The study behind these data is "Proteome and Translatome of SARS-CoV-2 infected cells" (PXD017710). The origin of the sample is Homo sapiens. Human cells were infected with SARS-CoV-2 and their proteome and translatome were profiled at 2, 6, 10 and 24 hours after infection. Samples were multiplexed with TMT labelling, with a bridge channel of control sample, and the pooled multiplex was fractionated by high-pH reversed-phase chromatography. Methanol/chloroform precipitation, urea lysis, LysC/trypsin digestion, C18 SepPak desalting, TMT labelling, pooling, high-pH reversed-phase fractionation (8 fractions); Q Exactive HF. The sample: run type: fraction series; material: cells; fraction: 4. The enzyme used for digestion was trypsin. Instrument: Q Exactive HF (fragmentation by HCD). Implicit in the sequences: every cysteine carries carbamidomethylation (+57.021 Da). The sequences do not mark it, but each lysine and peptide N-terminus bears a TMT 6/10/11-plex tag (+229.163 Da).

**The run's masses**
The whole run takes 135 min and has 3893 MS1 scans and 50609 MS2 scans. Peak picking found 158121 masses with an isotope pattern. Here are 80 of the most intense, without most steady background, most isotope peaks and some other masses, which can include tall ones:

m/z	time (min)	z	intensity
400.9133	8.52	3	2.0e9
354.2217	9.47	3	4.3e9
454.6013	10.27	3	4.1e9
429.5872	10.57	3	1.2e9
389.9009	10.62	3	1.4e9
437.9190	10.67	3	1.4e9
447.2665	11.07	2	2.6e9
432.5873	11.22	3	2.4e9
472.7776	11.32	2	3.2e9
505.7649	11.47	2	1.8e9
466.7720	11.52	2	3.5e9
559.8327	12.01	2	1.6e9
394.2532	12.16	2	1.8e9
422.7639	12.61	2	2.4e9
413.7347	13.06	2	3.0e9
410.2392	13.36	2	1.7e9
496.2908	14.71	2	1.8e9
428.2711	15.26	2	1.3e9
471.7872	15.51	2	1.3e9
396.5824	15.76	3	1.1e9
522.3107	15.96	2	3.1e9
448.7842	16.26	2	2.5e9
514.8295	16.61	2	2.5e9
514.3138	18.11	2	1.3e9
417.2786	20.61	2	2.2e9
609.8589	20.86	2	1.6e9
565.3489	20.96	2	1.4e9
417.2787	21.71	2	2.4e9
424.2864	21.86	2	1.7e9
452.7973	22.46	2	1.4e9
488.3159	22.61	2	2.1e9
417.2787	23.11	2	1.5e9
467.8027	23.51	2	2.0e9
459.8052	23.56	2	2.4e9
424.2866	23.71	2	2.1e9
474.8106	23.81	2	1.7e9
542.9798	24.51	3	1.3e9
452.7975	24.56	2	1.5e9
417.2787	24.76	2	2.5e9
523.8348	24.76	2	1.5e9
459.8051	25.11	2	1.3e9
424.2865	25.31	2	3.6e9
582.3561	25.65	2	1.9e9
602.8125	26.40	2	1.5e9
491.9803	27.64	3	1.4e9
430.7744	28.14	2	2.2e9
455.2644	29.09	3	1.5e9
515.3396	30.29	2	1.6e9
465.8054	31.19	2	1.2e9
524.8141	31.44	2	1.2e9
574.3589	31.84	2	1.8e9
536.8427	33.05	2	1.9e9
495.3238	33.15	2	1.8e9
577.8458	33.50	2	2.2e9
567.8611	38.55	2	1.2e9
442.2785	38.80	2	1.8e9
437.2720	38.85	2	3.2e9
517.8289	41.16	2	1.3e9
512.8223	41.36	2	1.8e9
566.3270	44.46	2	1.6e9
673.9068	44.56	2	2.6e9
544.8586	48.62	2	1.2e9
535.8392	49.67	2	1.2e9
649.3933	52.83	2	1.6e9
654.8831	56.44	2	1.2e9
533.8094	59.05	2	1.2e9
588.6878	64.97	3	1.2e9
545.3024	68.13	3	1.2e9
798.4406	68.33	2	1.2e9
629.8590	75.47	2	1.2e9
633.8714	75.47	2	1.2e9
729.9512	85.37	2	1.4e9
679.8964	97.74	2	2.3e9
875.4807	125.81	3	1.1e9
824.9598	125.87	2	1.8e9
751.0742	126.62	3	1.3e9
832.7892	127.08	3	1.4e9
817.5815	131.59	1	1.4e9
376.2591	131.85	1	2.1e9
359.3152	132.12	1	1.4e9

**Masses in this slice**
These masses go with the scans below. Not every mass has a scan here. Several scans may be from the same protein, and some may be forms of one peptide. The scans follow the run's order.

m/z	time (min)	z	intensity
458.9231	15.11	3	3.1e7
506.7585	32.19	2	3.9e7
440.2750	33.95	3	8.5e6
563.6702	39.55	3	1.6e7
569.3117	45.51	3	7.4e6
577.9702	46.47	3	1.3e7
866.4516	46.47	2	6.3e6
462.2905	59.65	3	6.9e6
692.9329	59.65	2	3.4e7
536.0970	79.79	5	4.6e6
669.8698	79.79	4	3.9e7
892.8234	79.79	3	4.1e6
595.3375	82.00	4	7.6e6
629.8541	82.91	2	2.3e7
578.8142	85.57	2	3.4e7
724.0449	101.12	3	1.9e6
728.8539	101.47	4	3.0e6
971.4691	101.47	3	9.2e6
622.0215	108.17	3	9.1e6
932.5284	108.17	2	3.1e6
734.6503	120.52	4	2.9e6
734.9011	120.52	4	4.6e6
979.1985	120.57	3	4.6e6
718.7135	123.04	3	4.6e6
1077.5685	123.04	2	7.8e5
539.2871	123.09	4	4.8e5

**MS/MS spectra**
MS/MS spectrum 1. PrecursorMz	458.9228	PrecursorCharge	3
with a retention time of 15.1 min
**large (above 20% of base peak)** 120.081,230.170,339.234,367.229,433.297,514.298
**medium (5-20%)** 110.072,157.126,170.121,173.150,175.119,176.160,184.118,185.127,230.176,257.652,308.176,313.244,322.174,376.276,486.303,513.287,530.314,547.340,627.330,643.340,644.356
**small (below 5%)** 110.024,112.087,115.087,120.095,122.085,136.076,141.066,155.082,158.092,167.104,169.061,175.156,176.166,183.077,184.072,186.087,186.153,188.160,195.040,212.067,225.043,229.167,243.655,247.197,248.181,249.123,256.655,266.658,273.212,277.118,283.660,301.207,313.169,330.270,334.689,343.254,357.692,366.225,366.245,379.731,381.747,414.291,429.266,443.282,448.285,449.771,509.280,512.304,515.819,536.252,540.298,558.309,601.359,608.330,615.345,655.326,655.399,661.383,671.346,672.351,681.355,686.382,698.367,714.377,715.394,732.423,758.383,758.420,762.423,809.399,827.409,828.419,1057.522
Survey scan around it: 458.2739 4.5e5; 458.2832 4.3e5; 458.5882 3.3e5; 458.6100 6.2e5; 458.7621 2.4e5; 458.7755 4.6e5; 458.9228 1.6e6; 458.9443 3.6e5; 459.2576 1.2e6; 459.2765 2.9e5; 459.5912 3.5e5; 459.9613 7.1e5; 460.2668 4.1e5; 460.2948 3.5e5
Call: HFEANNGK (99%)
Source protein: Leucine--tRNA ligase, cytoplasmic (LARS1, Q9P2J5)
Identified fragments: 376.276 [y1], 433.297 [y2], 547.340 [y3], 661.383 [y4], 732.423 [y5], 367.229 [b1], 184.118 [b1++], 514.298 [b2], 257.652 [b2++], 643.340 [b3], 322.174 [b3++], 714.377 [b4], 357.692 [b4++], 828.419 [b5], 530.314 [y3-NH3], 644.356 [y4-NH3], 715.394 [y5-NH3], 313.169 [b3-H2O++], 339.234 [a1], 486.303 [a2], 615.345 [a3], 686.382 [a4], 158.092 [internal-AN-CO], 186.087 [internal-AN], 249.123 [internal-FE-CO], 277.118 [internal-FE], 110.072 [Imm-H], 120.081 [Imm-F], 230.170 [intact tag]

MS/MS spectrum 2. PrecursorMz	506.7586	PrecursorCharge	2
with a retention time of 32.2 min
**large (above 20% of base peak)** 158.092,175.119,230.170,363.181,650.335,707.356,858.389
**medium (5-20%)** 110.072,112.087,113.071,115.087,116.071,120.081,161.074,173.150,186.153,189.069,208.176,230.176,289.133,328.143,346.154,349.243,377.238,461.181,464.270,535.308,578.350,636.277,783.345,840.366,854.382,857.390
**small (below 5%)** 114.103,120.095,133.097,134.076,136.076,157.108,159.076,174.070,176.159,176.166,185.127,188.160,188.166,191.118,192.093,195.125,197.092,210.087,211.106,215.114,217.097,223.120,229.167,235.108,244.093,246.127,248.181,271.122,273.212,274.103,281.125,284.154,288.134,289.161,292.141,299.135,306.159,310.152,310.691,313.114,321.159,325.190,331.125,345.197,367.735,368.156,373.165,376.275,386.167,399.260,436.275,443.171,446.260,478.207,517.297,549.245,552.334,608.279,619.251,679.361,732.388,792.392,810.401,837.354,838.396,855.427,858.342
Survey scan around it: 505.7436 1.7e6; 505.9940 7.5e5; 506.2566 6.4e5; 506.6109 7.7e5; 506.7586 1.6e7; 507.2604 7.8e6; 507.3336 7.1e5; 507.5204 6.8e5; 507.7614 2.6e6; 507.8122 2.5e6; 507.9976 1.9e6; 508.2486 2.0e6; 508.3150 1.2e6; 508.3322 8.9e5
Call: FSADGMR (99%)
Source protein: Leucine--tRNA ligase, cytoplasmic (LARS1, Q9P2J5)
Identified fragments: 175.119 [y1], 306.159 [y2], 363.181 [y3], 478.207 [y4], 549.245 [y5], 636.277 [y6], 377.238 [b1], 464.270 [b2], 535.308 [b3], 650.335 [b4], 707.356 [b5], 838.396 [b6], 157.108 [y1-H2O], 158.092 [y1-NH3], 289.133 [y2-NH3], 346.154 [y3-NH3], 461.181 [y4-NH3], 619.251 [y6-NH3], 446.260 [b2-H2O], 517.297 [b3-H2O], 349.243 [a1], 436.275 [a2], 679.361 [a5], 810.401 [a6], 159.076 [internal-SA], 161.074 [internal-GM-CO], 189.069 [internal-GM], 244.093 [internal-ADG], 274.103 [internal-SAD], 331.125 [internal-SADG], 112.087 [Imm-R-NH3], 120.081 [Imm-F], 230.170 [intact tag]

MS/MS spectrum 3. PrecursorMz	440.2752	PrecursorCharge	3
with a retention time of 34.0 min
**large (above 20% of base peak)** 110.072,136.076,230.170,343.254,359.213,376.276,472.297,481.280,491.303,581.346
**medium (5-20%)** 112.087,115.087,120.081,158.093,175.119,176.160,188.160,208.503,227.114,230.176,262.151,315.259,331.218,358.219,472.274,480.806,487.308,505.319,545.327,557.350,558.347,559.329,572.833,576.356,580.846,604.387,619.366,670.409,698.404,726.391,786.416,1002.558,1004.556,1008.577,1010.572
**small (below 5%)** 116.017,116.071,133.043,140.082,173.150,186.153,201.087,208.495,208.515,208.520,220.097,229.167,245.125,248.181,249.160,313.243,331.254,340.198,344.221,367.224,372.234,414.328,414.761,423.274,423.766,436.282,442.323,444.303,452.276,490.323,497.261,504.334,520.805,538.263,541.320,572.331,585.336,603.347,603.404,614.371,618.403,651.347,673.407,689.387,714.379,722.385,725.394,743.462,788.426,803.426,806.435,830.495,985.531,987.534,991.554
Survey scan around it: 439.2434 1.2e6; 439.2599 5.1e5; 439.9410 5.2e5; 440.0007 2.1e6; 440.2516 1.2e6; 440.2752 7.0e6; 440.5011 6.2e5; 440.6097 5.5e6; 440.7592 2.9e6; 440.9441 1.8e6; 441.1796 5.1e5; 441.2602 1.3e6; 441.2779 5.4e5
Call: ELSRLDK (90%)
Source protein: Occludin (OCLN, Q16625)
Identified fragments: 376.276 [y1], 491.303 [y2], 604.387 [y3], 480.806 [y6++], 359.213 [b1], 472.297 [b2], 559.329 [b3], 358.219 [b4++], 414.761 [b5++], 472.274 [b6++], 743.462 [y4-NH3], 372.234 [y4-NH3++], 830.495 [y5-NH3], 541.320 [b3-H2O], 698.404 [b4-NH3], 331.218 [a1], 444.303 [a2], 112.087 [Imm-R-NH3], 230.170 [intact tag]

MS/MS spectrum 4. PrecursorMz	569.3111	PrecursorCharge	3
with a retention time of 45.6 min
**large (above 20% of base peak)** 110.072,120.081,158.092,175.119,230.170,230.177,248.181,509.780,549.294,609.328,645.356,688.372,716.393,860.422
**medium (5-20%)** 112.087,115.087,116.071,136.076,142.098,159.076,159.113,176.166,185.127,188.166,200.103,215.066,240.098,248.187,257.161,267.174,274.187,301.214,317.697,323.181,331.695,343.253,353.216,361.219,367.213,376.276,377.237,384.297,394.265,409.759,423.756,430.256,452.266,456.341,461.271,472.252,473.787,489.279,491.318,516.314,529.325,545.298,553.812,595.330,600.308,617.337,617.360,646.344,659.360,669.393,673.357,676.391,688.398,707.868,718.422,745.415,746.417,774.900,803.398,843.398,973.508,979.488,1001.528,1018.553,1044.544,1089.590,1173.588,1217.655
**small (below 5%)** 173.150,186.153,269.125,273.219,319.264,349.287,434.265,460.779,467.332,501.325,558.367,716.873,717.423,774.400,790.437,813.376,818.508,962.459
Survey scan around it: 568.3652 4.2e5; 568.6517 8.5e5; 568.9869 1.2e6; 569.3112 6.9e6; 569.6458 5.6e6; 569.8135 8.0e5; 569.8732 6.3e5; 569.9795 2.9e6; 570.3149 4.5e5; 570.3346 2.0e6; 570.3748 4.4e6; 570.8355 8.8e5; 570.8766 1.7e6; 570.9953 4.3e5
Call: FREALGDAQQSVR (99%)
Source protein: DnaJ homolog subfamily C member 7 (DNAJC7, Q99615)
Identified fragments: 175.119 [y1], 274.187 [y2], 361.219 [y3], 489.279 [y4], 617.337 [y5], 688.372 [y6], 803.398 [y7], 860.422 [y8], 973.508 [y9], 1044.544 [y10], 1173.588 [y11], 377.237 [b1], 267.174 [b2++], 331.695 [b3++], 367.213 [b4++], 423.756 [b5++], 452.266 [b6++], 1018.553 [b7], 509.780 [b7++], 1089.590 [b8], 545.298 [b8++], 1217.655 [b9], 609.328 [b9++], 673.357 [b10++], 716.873 [b11++], 158.092 [y1-NH3], 257.161 [y2-NH3], 472.252 [y4-NH3], 600.308 [y5-NH3], 843.398 [y8-NH3], 516.314 [b2-NH3], 645.356 [b3-NH3], 323.181 [b3-NH3++], 716.393 [b4-NH3], 1001.528 [b7-NH3], 707.868 [b11-H2O++], 185.127 [internal-AL], 200.103 [internal-AQ], 112.087 [Imm-R-NH3], 120.081 [Imm-F], 230.170 [intact tag]

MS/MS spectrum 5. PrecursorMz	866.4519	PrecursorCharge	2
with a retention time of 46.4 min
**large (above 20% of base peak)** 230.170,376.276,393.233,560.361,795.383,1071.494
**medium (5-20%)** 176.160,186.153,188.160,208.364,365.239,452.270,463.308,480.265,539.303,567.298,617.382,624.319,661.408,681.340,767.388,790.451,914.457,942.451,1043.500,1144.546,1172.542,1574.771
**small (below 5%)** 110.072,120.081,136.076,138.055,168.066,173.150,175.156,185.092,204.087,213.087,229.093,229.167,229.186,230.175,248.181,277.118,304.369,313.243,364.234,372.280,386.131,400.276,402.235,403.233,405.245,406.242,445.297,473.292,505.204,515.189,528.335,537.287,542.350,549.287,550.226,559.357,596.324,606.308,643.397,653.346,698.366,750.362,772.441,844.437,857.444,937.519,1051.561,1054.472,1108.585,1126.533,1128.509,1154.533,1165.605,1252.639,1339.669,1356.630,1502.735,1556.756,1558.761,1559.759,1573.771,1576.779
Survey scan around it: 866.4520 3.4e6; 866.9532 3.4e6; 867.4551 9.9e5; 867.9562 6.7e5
Call: YSSGGNFETPSK (99%)
Source protein: Occludin (OCLN, Q16625)
Identified fragments: 376.276 [y1], 463.308 [y2], 560.361 [y3], 661.408 [y4], 790.451 [y5], 937.519 [y6], 1051.561 [y7], 1108.585 [y8], 1165.605 [y9], 1252.639 [y10], 1339.669 [y11], 393.233 [b1], 480.265 [b2], 567.298 [b3], 624.319 [b4], 681.340 [b5], 795.383 [b6], 942.451 [b7], 1071.494 [b8], 1172.542 [b9], 1356.630 [b11], 445.297 [y2-H2O], 542.350 [y3-H2O], 643.397 [y4-H2O], 772.441 [y5-H2O], 549.287 [b3-H2O], 606.308 [b4-H2O], 1054.472 [b8-NH3], 1154.533 [b9-H2O], 365.239 [a1], 452.270 [a2], 539.303 [a3], 596.324 [a4], 653.346 [a5], 767.388 [a6], 914.457 [a7], 1043.500 [a8], 1144.546 [a9], 857.444 [prec-H2O++], 185.092 [internal-PS], 229.093 [internal-GGN], 277.118 [internal-FE], 120.081 [Imm-F], 136.076 [Imm-Y], 230.170 [intact tag]

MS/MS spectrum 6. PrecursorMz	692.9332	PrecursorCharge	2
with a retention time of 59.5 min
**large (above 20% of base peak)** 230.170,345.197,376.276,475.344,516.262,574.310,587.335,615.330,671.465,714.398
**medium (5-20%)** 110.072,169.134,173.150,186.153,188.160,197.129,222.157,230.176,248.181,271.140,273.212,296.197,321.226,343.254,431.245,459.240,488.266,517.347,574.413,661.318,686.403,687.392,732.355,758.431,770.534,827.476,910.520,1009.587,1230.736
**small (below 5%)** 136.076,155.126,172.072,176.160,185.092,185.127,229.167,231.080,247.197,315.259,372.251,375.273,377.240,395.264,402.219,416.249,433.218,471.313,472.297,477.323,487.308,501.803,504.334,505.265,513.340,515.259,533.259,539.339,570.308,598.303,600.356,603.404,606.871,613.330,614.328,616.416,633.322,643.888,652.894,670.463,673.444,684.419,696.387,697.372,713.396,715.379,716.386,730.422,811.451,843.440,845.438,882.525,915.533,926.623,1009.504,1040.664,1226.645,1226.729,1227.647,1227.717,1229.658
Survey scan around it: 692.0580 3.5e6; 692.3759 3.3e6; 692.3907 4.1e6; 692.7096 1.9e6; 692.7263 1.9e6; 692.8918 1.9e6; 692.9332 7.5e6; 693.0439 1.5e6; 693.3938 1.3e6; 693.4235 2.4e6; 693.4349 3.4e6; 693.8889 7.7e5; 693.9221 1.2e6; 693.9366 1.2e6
Call: DNGVVPVVK (99%)
Source protein: Leucine--tRNA ligase, cytoplasmic (LARS1, Q9P2J5)
Identified fragments: 376.276 [y1], 475.344 [y2], 574.413 [y3], 671.465 [y4], 770.534 [y5], 926.623 [y7], 1040.664 [y8], 345.197 [b1], 459.240 [b2], 516.262 [b3], 615.330 [b4], 714.398 [b5], 811.451 [b6], 910.520 [b7], 1009.587 [b8], 598.303 [b4-NH3], 696.387 [b5-H2O], 697.372 [b5-NH3], 431.245 [a2], 488.266 [a3], 587.335 [a4], 686.403 [a5], 882.525 [a7], 684.419 [prec-NH3++], 169.134 [internal-VP-CO], 172.072 [internal-NG], 197.129 [internal-VP], 271.140 [internal-NGV], 296.197 [internal-VVP], 395.264 [internal-VVPV], 230.170 [intact tag]

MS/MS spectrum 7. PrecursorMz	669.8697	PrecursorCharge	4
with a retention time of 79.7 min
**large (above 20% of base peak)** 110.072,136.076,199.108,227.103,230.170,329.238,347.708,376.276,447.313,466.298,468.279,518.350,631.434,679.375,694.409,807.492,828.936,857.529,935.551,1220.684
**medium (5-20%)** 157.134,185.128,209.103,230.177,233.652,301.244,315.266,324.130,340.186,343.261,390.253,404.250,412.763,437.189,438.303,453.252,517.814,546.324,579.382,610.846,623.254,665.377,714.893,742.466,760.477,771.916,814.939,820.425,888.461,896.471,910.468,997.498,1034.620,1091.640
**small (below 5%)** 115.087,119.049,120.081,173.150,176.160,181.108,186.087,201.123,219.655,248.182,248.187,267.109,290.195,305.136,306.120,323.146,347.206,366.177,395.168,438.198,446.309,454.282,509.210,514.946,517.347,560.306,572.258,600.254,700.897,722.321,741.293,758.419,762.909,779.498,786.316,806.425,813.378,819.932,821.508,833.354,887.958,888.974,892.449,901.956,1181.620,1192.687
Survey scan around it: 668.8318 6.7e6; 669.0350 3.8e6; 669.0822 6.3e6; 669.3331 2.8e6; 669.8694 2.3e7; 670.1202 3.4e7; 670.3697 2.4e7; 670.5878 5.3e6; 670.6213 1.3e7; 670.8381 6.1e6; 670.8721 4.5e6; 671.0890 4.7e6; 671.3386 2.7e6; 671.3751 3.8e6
Call: VHLDIQVGEHANNYPEIAAK (99%)
Source protein: Transmembrane emp24 domain-containing protein 4 (TMED4, Q7Z7H5)
Identified fragments: 376.276 [y1], 447.313 [y2], 518.350 [y3], 631.434 [y4], 760.477 [y5], 857.529 [y6], 329.238 [b1], 466.298 [b2], 233.652 [b2++], 579.382 [b3], 290.195 [b3++], 694.409 [b4], 347.708 [b4++], 807.492 [b5], 404.250 [b5++], 935.551 [b6], 468.279 [b6++], 1034.620 [b7], 517.814 [b7++], 1091.640 [b8], 546.324 [b8++], 1220.684 [b9], 610.846 [b9++], 679.375 [b10++], 453.252 [b10+++], 714.893 [b11++], 771.916 [b12++], 514.946 [b12+++], 828.936 [b13++], 910.468 [b14++], 742.466 [y5-H2O], 762.909 [b12-H2O++], 819.932 [b13-H2O++], 820.425 [b13-NH3++], 901.956 [b14-NH3++], 301.244 [a1], 438.303 [a2], 779.498 [a5], 1192.687 [a9], 157.134 [internal-IA-CO], 181.108 [internal-HA-CO], 185.128 [internal-IA], 186.087 [internal-AN], 199.108 [internal-PE-CO], 209.103 [internal-HA], 227.103 [internal-PE], 267.109 [internal-EH], 306.120 [internal-GEH-H2O], 323.146 [internal-HAN], 324.130 [internal-GEH], 340.186 [internal-PEI], 366.177 [internal-HLD], 395.168 [internal-GEHA], 437.189 [internal-HANN], 110.072 [Imm-H], 136.076 [Imm-Y], 230.170 [intact tag]

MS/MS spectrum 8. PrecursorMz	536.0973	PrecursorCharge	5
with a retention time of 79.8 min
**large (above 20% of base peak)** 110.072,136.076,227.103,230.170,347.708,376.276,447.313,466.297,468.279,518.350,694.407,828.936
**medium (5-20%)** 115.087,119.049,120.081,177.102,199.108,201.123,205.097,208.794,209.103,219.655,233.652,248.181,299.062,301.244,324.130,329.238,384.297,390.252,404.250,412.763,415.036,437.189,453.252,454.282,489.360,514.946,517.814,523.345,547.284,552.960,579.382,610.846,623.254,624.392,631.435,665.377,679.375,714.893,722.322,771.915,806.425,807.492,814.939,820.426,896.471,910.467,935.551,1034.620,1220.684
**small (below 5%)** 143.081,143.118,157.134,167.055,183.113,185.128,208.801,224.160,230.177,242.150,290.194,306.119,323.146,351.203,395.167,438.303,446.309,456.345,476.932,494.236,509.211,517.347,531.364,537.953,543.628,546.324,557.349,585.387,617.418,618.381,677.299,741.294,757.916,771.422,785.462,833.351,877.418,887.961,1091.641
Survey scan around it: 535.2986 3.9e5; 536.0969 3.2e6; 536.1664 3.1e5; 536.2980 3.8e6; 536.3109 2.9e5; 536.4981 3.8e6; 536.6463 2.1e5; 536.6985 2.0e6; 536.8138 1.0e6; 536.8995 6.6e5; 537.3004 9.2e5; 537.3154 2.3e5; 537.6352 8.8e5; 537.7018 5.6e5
The same neutral mass as scan 7, in a different charge state and at about the same time. Recurring here: scan 7's b12++, b12+++, b13++, b14++, y1, y2, y3 and y4.
Call: VHLDIQVGEHANNYPEIAAK (99%)
Source protein: Transmembrane emp24 domain-containing protein 4 (TMED4, Q7Z7H5)
Identified fragments: 376.276 [y1], 447.313 [y2], 224.160 [y2++], 518.350 [y3], 631.435 [y4], 329.238 [b1], 466.297 [b2], 233.652 [b2++], 579.382 [b3], 290.194 [b3++], 694.407 [b4], 347.708 [b4++], 807.492 [b5], 404.250 [b5++], 935.551 [b6], 468.279 [b6++], 1034.620 [b7], 517.814 [b7++], 1091.641 [b8], 546.324 [b8++], 1220.684 [b9], 610.846 [b9++], 679.375 [b10++], 453.252 [b10+++], 714.893 [b11++], 476.932 [b11+++], 771.915 [b12++], 514.946 [b12+++], 828.936 [b13++], 552.960 [b13+++], 910.467 [b14++], 820.426 [b13-NH3++], 301.244 [a1], 438.303 [a2], 115.087 [internal-AA-CO], 143.081 [internal-AA], 157.134 [internal-IA-CO], 185.128 [internal-IA], 199.108 [internal-PE-CO], 209.103 [internal-HA], 227.103 [internal-PE], 242.150 [internal-IQ], 306.119 [internal-GEH-H2O], 323.146 [internal-HAN], 324.130 [internal-GEH], 395.167 [internal-GEHA], 437.189 [internal-HANN], 110.072 [Imm-H], 136.076 [Imm-Y], 230.170 [intact tag]

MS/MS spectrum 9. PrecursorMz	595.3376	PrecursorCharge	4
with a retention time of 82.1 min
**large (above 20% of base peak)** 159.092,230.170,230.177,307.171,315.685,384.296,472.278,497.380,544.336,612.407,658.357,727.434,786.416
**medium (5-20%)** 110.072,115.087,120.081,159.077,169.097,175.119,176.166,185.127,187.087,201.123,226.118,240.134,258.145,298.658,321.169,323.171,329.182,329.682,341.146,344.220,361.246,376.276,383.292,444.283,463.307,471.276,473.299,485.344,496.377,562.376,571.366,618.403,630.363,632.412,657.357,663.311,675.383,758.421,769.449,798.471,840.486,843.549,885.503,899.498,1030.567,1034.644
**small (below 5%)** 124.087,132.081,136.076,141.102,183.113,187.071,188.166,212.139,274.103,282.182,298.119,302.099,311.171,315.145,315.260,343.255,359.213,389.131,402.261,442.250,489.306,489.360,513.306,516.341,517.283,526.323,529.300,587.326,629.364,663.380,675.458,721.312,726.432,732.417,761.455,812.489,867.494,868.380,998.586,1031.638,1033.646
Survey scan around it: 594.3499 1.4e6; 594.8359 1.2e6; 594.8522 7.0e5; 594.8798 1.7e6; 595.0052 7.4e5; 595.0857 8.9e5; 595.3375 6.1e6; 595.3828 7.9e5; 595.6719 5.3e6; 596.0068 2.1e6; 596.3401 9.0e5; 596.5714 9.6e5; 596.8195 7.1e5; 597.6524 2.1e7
Call: no confident match

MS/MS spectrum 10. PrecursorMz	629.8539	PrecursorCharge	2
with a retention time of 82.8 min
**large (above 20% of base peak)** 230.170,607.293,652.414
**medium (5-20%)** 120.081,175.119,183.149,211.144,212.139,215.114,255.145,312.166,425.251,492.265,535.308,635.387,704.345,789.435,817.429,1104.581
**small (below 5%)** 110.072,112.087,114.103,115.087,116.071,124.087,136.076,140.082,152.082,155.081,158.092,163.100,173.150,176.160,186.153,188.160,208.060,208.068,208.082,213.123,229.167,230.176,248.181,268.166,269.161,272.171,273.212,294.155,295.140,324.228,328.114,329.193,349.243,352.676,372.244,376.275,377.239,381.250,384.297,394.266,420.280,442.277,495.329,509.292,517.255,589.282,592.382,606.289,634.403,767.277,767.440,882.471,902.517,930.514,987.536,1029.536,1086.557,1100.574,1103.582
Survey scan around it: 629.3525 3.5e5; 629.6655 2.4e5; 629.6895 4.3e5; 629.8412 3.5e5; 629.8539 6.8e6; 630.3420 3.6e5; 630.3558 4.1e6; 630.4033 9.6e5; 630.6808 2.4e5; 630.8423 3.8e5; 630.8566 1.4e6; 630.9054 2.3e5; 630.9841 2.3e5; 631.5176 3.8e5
Call: FDDPLLGPR (99%)
Source protein: Leucine--tRNA ligase, cytoplasmic (LARS1, Q9P2J5)
Identified fragments: 175.119 [y1], 272.171 [y2], 329.193 [y3], 442.277 [y4], 652.414 [y6], 767.440 [y7], 882.471 [y8], 377.239 [b1], 492.265 [b2], 607.293 [b3], 704.345 [b4], 817.429 [b5], 930.514 [b6], 987.536 [b7], 158.092 [y1-NH3], 255.145 [y2-NH3], 312.166 [y3-NH3], 425.251 [y4-NH3], 635.387 [y6-NH3], 589.282 [b3-H2O], 349.243 [a1], 789.435 [a5], 902.517 [a6], 155.081 [internal-GP], 183.149 [internal-PL-CO], 211.144 [internal-PL], 268.166 [internal-LGP], 324.228 [internal-PLL], 328.114 [internal-DDP], 381.250 [internal-PLLG], 112.087 [Imm-R-NH3], 120.081 [Imm-F], 230.170 [intact tag]

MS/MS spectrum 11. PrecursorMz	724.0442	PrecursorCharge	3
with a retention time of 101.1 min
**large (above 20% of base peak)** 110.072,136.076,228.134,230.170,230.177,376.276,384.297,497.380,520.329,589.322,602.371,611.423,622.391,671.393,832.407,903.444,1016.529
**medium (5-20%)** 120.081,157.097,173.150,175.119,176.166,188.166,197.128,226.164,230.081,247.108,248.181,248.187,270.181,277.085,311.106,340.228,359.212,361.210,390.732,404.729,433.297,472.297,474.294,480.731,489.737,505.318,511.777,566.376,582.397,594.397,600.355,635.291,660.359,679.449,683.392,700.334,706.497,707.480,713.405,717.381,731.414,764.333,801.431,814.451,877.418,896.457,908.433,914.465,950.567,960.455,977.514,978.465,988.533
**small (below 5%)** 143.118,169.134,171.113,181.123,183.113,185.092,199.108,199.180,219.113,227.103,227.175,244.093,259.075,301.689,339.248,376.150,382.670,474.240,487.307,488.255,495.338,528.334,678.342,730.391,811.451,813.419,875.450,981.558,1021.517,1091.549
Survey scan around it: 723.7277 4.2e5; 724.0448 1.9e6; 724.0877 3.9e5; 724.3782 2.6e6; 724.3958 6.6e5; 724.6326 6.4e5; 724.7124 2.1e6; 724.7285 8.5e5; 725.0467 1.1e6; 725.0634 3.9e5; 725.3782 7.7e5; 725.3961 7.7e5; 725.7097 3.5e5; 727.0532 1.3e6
Call: MIDAGDALIYM[Oxidation]EPEK (99%)
Source protein: Leucine--tRNA ligase, cytoplasmic (LARS1, Q9P2J5)
Identified fragments: 376.276 [y1], 505.318 [y2], 602.371 [y3], 301.689 [y3++], 731.414 [y4], 361.210 [b1], 474.294 [b2], 589.322 [b3], 660.359 [b4], 717.381 [b5], 832.407 [b6], 903.444 [b7], 1016.529 [b8], 487.307 [y2-H2O], 713.405 [y4-H2O], 814.451 [y5-CH4SO], 977.514 [y6-CH4SO], 896.457 [y14-H2O++], 875.450 [a7], 988.533 [a8], 244.093 [internal-DAG], 136.076 [Imm-Y], 230.170 [intact tag]

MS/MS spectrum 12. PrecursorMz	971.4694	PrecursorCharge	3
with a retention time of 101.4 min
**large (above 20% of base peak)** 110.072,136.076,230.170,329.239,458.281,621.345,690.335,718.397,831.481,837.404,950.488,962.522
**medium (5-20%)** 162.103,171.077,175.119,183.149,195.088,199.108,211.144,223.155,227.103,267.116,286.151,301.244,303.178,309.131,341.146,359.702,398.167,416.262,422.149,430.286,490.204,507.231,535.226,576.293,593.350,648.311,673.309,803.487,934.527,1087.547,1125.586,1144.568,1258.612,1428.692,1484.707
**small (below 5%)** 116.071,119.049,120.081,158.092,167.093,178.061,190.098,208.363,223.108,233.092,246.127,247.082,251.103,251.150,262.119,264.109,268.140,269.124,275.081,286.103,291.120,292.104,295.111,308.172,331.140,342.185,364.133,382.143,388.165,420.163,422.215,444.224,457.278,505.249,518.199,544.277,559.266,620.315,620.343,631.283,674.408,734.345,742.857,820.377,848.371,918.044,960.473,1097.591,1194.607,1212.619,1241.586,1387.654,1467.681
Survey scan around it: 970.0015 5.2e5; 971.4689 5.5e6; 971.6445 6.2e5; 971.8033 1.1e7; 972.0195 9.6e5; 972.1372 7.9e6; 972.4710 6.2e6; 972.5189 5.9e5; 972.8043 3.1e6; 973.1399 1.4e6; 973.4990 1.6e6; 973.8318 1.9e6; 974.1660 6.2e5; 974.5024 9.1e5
Call: VEYPIMYSTDPENGHIFNCIQR (99%)
Source protein: Glutathione S-transferase 3, mitochondrial (MGST3, O14880)
Identified fragments: 175.119 [y1], 303.178 [y2], 416.262 [y3], 576.293 [y4], 690.335 [y5], 837.404 [y6], 950.488 [y7], 1087.547 [y8], 544.277 [y8++], 1144.568 [y9], 1258.612 [y10], 1387.654 [y11], 1484.707 [y12], 742.857 [y12++], 329.239 [b1], 458.281 [b2], 621.345 [b3], 718.397 [b4], 831.481 [b5], 962.522 [b6], 1125.586 [b7], 1212.619 [b8], 1428.692 [b10], 158.092 [y1-NH3], 286.151 [y2-NH3], 559.266 [y4-NH3], 673.309 [y5-NH3], 820.377 [y6-NH3], 1241.586 [y10-NH3], 1467.681 [y12-NH3], 734.345 [y12-NH3++], 1194.607 [b8-H2O], 301.244 [a1], 430.286 [a2], 593.350 [a3], 803.487 [a5], 934.527 [a6], 1097.591 [a7], 167.093 [internal-GH-CO], 183.149 [internal-PI-CO], 195.088 [internal-GH], 199.108 [internal-PE-CO], 211.144 [internal-PI], 223.108 [internal-YS-CO], 223.155 [internal-HI-CO], 227.103 [internal-PE], 233.092 [internal-YS-H2O], 251.103 [internal-YS], 251.150 [internal-HI], 262.119 [internal-FN], 267.116 [internal-MY-CO], 275.081 [internal-NC], 295.111 [internal-MY], 308.172 [internal-GHI], 309.131 [internal-NGH], 341.146 [internal-PEN], 342.185 [internal-PIM], 364.133 [internal-MYS-H2O], 382.143 [internal-MYS], 388.165 [internal-NCI], 398.167 [internal-PENG], 422.149 [internal-FNC], 422.215 [internal-NGHI], 505.249 [internal-YPIM], 535.226 [internal-PENGH], 648.311 [internal-PENGHI], 110.072 [Imm-H], 120.081 [Imm-F], 136.076 [Imm-Y], 230.170 [intact tag]

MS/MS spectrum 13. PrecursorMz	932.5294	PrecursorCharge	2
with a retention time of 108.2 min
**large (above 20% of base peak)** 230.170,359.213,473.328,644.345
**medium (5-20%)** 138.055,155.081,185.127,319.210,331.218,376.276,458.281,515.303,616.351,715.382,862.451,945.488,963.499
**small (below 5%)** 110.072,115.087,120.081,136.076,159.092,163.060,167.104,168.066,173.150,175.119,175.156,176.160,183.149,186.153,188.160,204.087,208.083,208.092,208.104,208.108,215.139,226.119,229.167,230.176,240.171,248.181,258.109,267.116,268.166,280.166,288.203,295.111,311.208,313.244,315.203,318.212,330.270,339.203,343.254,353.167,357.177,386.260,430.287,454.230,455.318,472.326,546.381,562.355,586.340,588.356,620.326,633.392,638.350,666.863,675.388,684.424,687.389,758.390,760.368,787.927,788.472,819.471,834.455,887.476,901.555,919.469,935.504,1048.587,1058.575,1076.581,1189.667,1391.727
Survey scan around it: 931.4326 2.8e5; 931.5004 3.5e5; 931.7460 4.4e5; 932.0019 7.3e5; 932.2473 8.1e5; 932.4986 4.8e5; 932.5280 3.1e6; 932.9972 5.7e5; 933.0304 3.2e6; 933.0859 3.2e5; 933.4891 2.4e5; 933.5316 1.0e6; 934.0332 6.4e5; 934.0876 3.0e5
Call: EVGEAFTILSDPK (99%)
Source protein: DnaJ homolog subfamily C member 7 (DNAJC7, Q99615)
Identified fragments: 376.276 [y1], 473.328 [y2], 588.356 [y3], 675.388 [y4], 788.472 [y5], 901.555 [y6], 359.213 [b1], 458.281 [b2], 515.303 [b3], 644.345 [b4], 715.382 [b5], 862.451 [b6], 963.499 [b7], 1076.581 [b8], 1189.667 [b9], 1391.727 [b11], 455.318 [y2-H2O], 666.863 [y10-NH3++], 945.488 [b7-H2O], 1058.575 [b8-H2O], 331.218 [a1], 430.287 [a2], 616.351 [a4], 687.389 [a5], 834.455 [a6], 935.504 [a7], 1048.587 [a8], 215.139 [internal-TI], 258.109 [internal-GEA], 357.177 [internal-VGEA], 120.081 [Imm-F], 230.170 [intact tag]

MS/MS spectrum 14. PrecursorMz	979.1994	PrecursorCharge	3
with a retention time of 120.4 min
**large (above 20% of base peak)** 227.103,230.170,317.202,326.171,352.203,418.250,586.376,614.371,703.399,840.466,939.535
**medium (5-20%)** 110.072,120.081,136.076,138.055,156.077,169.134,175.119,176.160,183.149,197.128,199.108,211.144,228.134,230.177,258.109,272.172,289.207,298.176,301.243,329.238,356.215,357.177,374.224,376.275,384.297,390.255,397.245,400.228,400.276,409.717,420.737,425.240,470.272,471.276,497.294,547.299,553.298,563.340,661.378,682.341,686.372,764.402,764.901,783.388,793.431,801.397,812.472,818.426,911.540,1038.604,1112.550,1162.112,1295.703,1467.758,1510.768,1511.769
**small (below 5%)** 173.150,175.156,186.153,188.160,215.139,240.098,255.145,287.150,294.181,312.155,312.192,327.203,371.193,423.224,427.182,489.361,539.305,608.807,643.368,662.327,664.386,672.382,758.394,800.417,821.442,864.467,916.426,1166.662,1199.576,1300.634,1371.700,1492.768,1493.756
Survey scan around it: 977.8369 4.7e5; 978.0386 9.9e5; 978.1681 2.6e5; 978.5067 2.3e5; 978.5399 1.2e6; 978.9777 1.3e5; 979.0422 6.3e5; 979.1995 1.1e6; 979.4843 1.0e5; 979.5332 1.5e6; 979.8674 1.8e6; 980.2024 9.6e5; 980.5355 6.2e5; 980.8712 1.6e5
Call: STPVPEVVQELPLTSPVDDFRQPR (99%)
Source protein: Occludin (OCLN, Q16625)
Identified fragments: 175.119 [y1], 272.172 [y2], 400.228 [y3], 703.399 [y5], 352.203 [y5++], 818.426 [y6], 409.717 [y6++], 608.807 [y10++], 764.402 [y13++], 317.202 [b1], 418.250 [b2], 614.371 [b4], 840.466 [b6], 939.535 [b7], 1038.604 [b8], 1166.662 [b9], 1295.703 [b10], 255.145 [y2-NH3], 539.305 [y4-NH3], 686.372 [y5-NH3], 800.417 [y6-H2O], 801.397 [y6-NH3], 916.426 [y7-NH3], 1112.550 [y9-NH3], 1199.576 [y10-NH3], 1300.634 [y11-NH3], 1510.768 [y13-NH3], 497.294 [b3-H2O], 289.207 [a1], 390.255 [a2], 586.376 [a4], 812.472 [a6], 911.540 [a7], 169.134 [internal-PV-CO], 183.149 [internal-LP-CO], 197.128 [internal-PV], 199.108 [internal-TP], 211.144 [internal-LP], 215.139 [internal-LT], 227.103 [internal-PE], 228.134 [internal-VQ], 240.098 [internal-QE-H2O], 258.109 [internal-QE], 294.181 [internal-PVP], 298.176 [internal-TPV], 312.155 [internal-PVD], 312.192 [internal-PLT], 326.171 [internal-VPE], 327.203 [internal-VVQ], 357.177 [internal-VQE], 371.193 [internal-QEL], 423.224 [internal-PVPE], 425.240 [internal-VPEV], 427.182 [internal-PVDD], 553.298 [internal-PEVVQ], 682.341 [internal-PEVVQE], 120.081 [Imm-F], 230.170 [intact tag], 1511.769 [y13-NH3 13C]

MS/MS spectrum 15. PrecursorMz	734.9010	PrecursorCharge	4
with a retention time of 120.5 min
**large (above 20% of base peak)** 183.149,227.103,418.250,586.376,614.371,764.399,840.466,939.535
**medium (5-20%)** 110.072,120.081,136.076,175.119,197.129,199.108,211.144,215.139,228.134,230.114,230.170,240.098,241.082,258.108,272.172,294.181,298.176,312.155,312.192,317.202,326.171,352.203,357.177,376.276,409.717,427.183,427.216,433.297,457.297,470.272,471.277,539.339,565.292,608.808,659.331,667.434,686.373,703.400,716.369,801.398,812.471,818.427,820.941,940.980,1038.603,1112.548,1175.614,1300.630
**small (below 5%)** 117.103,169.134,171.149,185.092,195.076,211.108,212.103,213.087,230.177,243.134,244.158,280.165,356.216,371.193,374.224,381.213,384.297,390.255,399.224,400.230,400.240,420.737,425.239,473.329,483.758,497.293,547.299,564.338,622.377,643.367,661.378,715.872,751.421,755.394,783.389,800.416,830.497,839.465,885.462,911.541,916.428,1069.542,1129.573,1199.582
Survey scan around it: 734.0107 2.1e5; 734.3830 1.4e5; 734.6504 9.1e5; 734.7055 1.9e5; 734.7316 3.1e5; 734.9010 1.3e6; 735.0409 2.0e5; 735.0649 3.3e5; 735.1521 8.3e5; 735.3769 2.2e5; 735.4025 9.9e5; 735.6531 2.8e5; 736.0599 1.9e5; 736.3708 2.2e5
Call: STPVPEVVQELPLTSPVDDFRQPR with an M+1 precursor (99%)
Source protein: Occludin (OCLN, Q16625)
Identified fragments: 175.119 [y1], 272.172 [y2], 400.230 [y3], 703.400 [y5], 352.203 [y5++], 818.427 [y6], 409.717 [y6++], 1129.573 [y9], 565.292 [y9++], 608.808 [y10++], 659.331 [y11++], 715.872 [y12++], 764.399 [y13++], 820.941 [y14++], 885.462 [y15++], 317.202 [b1], 418.250 [b2], 614.371 [b4], 840.466 [b6], 939.535 [b7], 1038.603 [b8], 686.373 [y5-NH3], 800.416 [y6-H2O], 801.398 [y6-NH3], 916.428 [y7-NH3], 1112.548 [y9-NH3], 1199.582 [y10-NH3], 1300.630 [y11-NH3], 755.394 [y13-H2O++], 940.980 [y16-NH3++], 400.240 [b2-H2O], 497.293 [b3-H2O], 390.255 [a2], 586.376 [a4], 812.471 [a6], 911.541 [a7], 169.134 [internal-PV-CO], 183.149 [internal-LP-CO], 185.092 [internal-SP], 197.129 [internal-PV], 199.108 [internal-TP], 211.144 [internal-LP], 215.139 [internal-LT], 227.103 [internal-PE], 228.134 [internal-VQ], 230.114 [internal-QE-CO], 240.098 [internal-QE-H2O], 243.134 [internal-EL], 258.108 [internal-QE], 280.165 [internal-TPV-H2O], 294.181 [internal-PVP], 298.176 [internal-TPV], 312.155 [internal-PVD], 312.192 [internal-PLT], 326.171 [internal-VPE], 357.177 [internal-VQE], 371.193 [internal-QEL], 399.224 [internal-PLTS], 425.239 [internal-VPEV], 427.183 [internal-PVDD], 120.081 [Imm-F], 230.170 [intact tag], 716.369 [y12++ 13C]

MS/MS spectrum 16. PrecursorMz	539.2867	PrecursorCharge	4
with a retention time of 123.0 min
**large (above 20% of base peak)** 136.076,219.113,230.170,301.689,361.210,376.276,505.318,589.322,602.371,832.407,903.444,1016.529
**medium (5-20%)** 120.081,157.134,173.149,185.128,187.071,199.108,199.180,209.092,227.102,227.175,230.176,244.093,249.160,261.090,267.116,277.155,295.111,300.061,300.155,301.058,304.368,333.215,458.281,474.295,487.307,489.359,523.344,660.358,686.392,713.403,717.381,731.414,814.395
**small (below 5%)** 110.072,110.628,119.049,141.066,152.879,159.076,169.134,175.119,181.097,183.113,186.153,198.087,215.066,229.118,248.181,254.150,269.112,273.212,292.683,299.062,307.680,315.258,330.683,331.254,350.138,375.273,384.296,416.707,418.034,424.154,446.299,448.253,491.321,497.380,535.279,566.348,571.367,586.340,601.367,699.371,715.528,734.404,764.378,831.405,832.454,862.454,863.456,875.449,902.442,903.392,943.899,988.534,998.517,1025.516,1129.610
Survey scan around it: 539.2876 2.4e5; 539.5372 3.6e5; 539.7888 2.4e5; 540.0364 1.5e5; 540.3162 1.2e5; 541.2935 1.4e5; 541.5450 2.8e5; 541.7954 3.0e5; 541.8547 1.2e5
Against scan 11, this peptide measures about 15.99 Da lighter. The peaks in common include scan 11's b6, b7, b8, y1, y2, y3, y3++ and y4.
Call: MIDAGDALIYMEPEK (99%)
Source protein: Leucine--tRNA ligase, cytoplasmic (LARS1, Q9P2J5)
Identified fragments: 376.276 [y1], 505.318 [y2], 602.371 [y3], 301.689 [y3++], 731.414 [y4], 862.454 [y5], 1025.516 [y6], 361.210 [b1], 474.295 [b2], 589.322 [b3], 660.358 [b4], 717.381 [b5], 832.407 [b6], 903.444 [b7], 1016.529 [b8], 1129.610 [b9], 487.307 [y2-H2O], 292.683 [y3-H2O++], 713.403 [y4-H2O], 699.371 [b5-H2O], 814.395 [b6-H2O], 998.517 [b8-H2O], 333.215 [a1], 446.299 [a2], 875.449 [a7], 988.534 [a8], 157.134 [internal-AL-CO], 159.076 [internal-DA-CO], 185.128 [internal-AL], 187.071 [internal-DA], 199.108 [internal-EP-CO], 199.180 [internal-LI-CO], 209.092 [internal-EP-H2O], 227.102 [internal-EP], 227.175 [internal-LI], 229.118 [internal-ID], 244.093 [internal-DAG], 249.160 [internal-IY-CO], 261.090 [internal-ME], 267.116 [internal-YM-CO], 277.155 [internal-IY], 295.111 [internal-YM], 300.155 [internal-IDA], 424.154 [internal-YME], 136.076 [Imm-Y], 230.170 [intact tag]

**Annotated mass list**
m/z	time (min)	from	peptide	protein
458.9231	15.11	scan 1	HFEANNGK	LARS1
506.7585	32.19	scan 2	FSADGMR	LARS1
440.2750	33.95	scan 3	ELSRLDK	OCLN
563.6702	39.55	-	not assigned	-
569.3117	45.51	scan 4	FREALGDAQQSVR	DNAJC7
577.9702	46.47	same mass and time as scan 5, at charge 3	YSSGGNFETPSK	OCLN
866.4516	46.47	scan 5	YSSGGNFETPSK	OCLN
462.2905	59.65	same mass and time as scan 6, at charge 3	DNGVVPVVK	LARS1
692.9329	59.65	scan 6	DNGVVPVVK	LARS1
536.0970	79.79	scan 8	VHLDIQVGEHANNYPEIAAK	TMED4
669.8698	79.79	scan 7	VHLDIQVGEHANNYPEIAAK	TMED4
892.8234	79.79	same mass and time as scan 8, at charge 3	VHLDIQVGEHANNYPEIAAK	TMED4
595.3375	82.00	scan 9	not assigned	-
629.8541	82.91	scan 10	FDDPLLGPR	LARS1
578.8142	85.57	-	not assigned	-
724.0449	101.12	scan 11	MIDAGDALIYM[Oxidation]EPEK	LARS1
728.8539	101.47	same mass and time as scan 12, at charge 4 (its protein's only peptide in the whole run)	VEYPIMYSTDPENGHIFNCIQR	MGST3 (rests on one peptide)
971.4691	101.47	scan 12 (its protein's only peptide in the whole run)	VEYPIMYSTDPENGHIFNCIQR	MGST3 (rests on one peptide)
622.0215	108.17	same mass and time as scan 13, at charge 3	EVGEAFTILSDPK	DNAJC7
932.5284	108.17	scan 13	EVGEAFTILSDPK	DNAJC7
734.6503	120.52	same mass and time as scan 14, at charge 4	STPVPEVVQELPLTSPVDDFRQPR	OCLN
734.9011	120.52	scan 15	STPVPEVVQELPLTSPVDDFRQPR with an M+1 precursor	OCLN
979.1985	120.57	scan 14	STPVPEVVQELPLTSPVDDFRQPR	OCLN
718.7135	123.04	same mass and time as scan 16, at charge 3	MIDAGDALIYMEPEK	LARS1
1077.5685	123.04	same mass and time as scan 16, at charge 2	MIDAGDALIYMEPEK	LARS1
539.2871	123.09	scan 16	MIDAGDALIYMEPEK	LARS1

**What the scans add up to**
- Scans 1, 2, 6, 10, 11 and 16: 5 peptides of Leucine--tRNA ligase, cytoplasmic (LARS1, Q9P2J5). These scans cover residues 342-350, 498-512, 734-740, 958-965 and 1118-1126 of its 1176 residues.
- Scans 3, 5, 14 and 15: 3 peptides of Occludin (OCLN, Q16625). These scans cover residues 344-379 and 456-462 of its 522 residues.
- Scans 4 and 13: 2 peptides of DnaJ homolog subfamily C member 7 (DNAJC7, Q99615). These scans cover residues 78-90 and 430-442 of its 494 residues.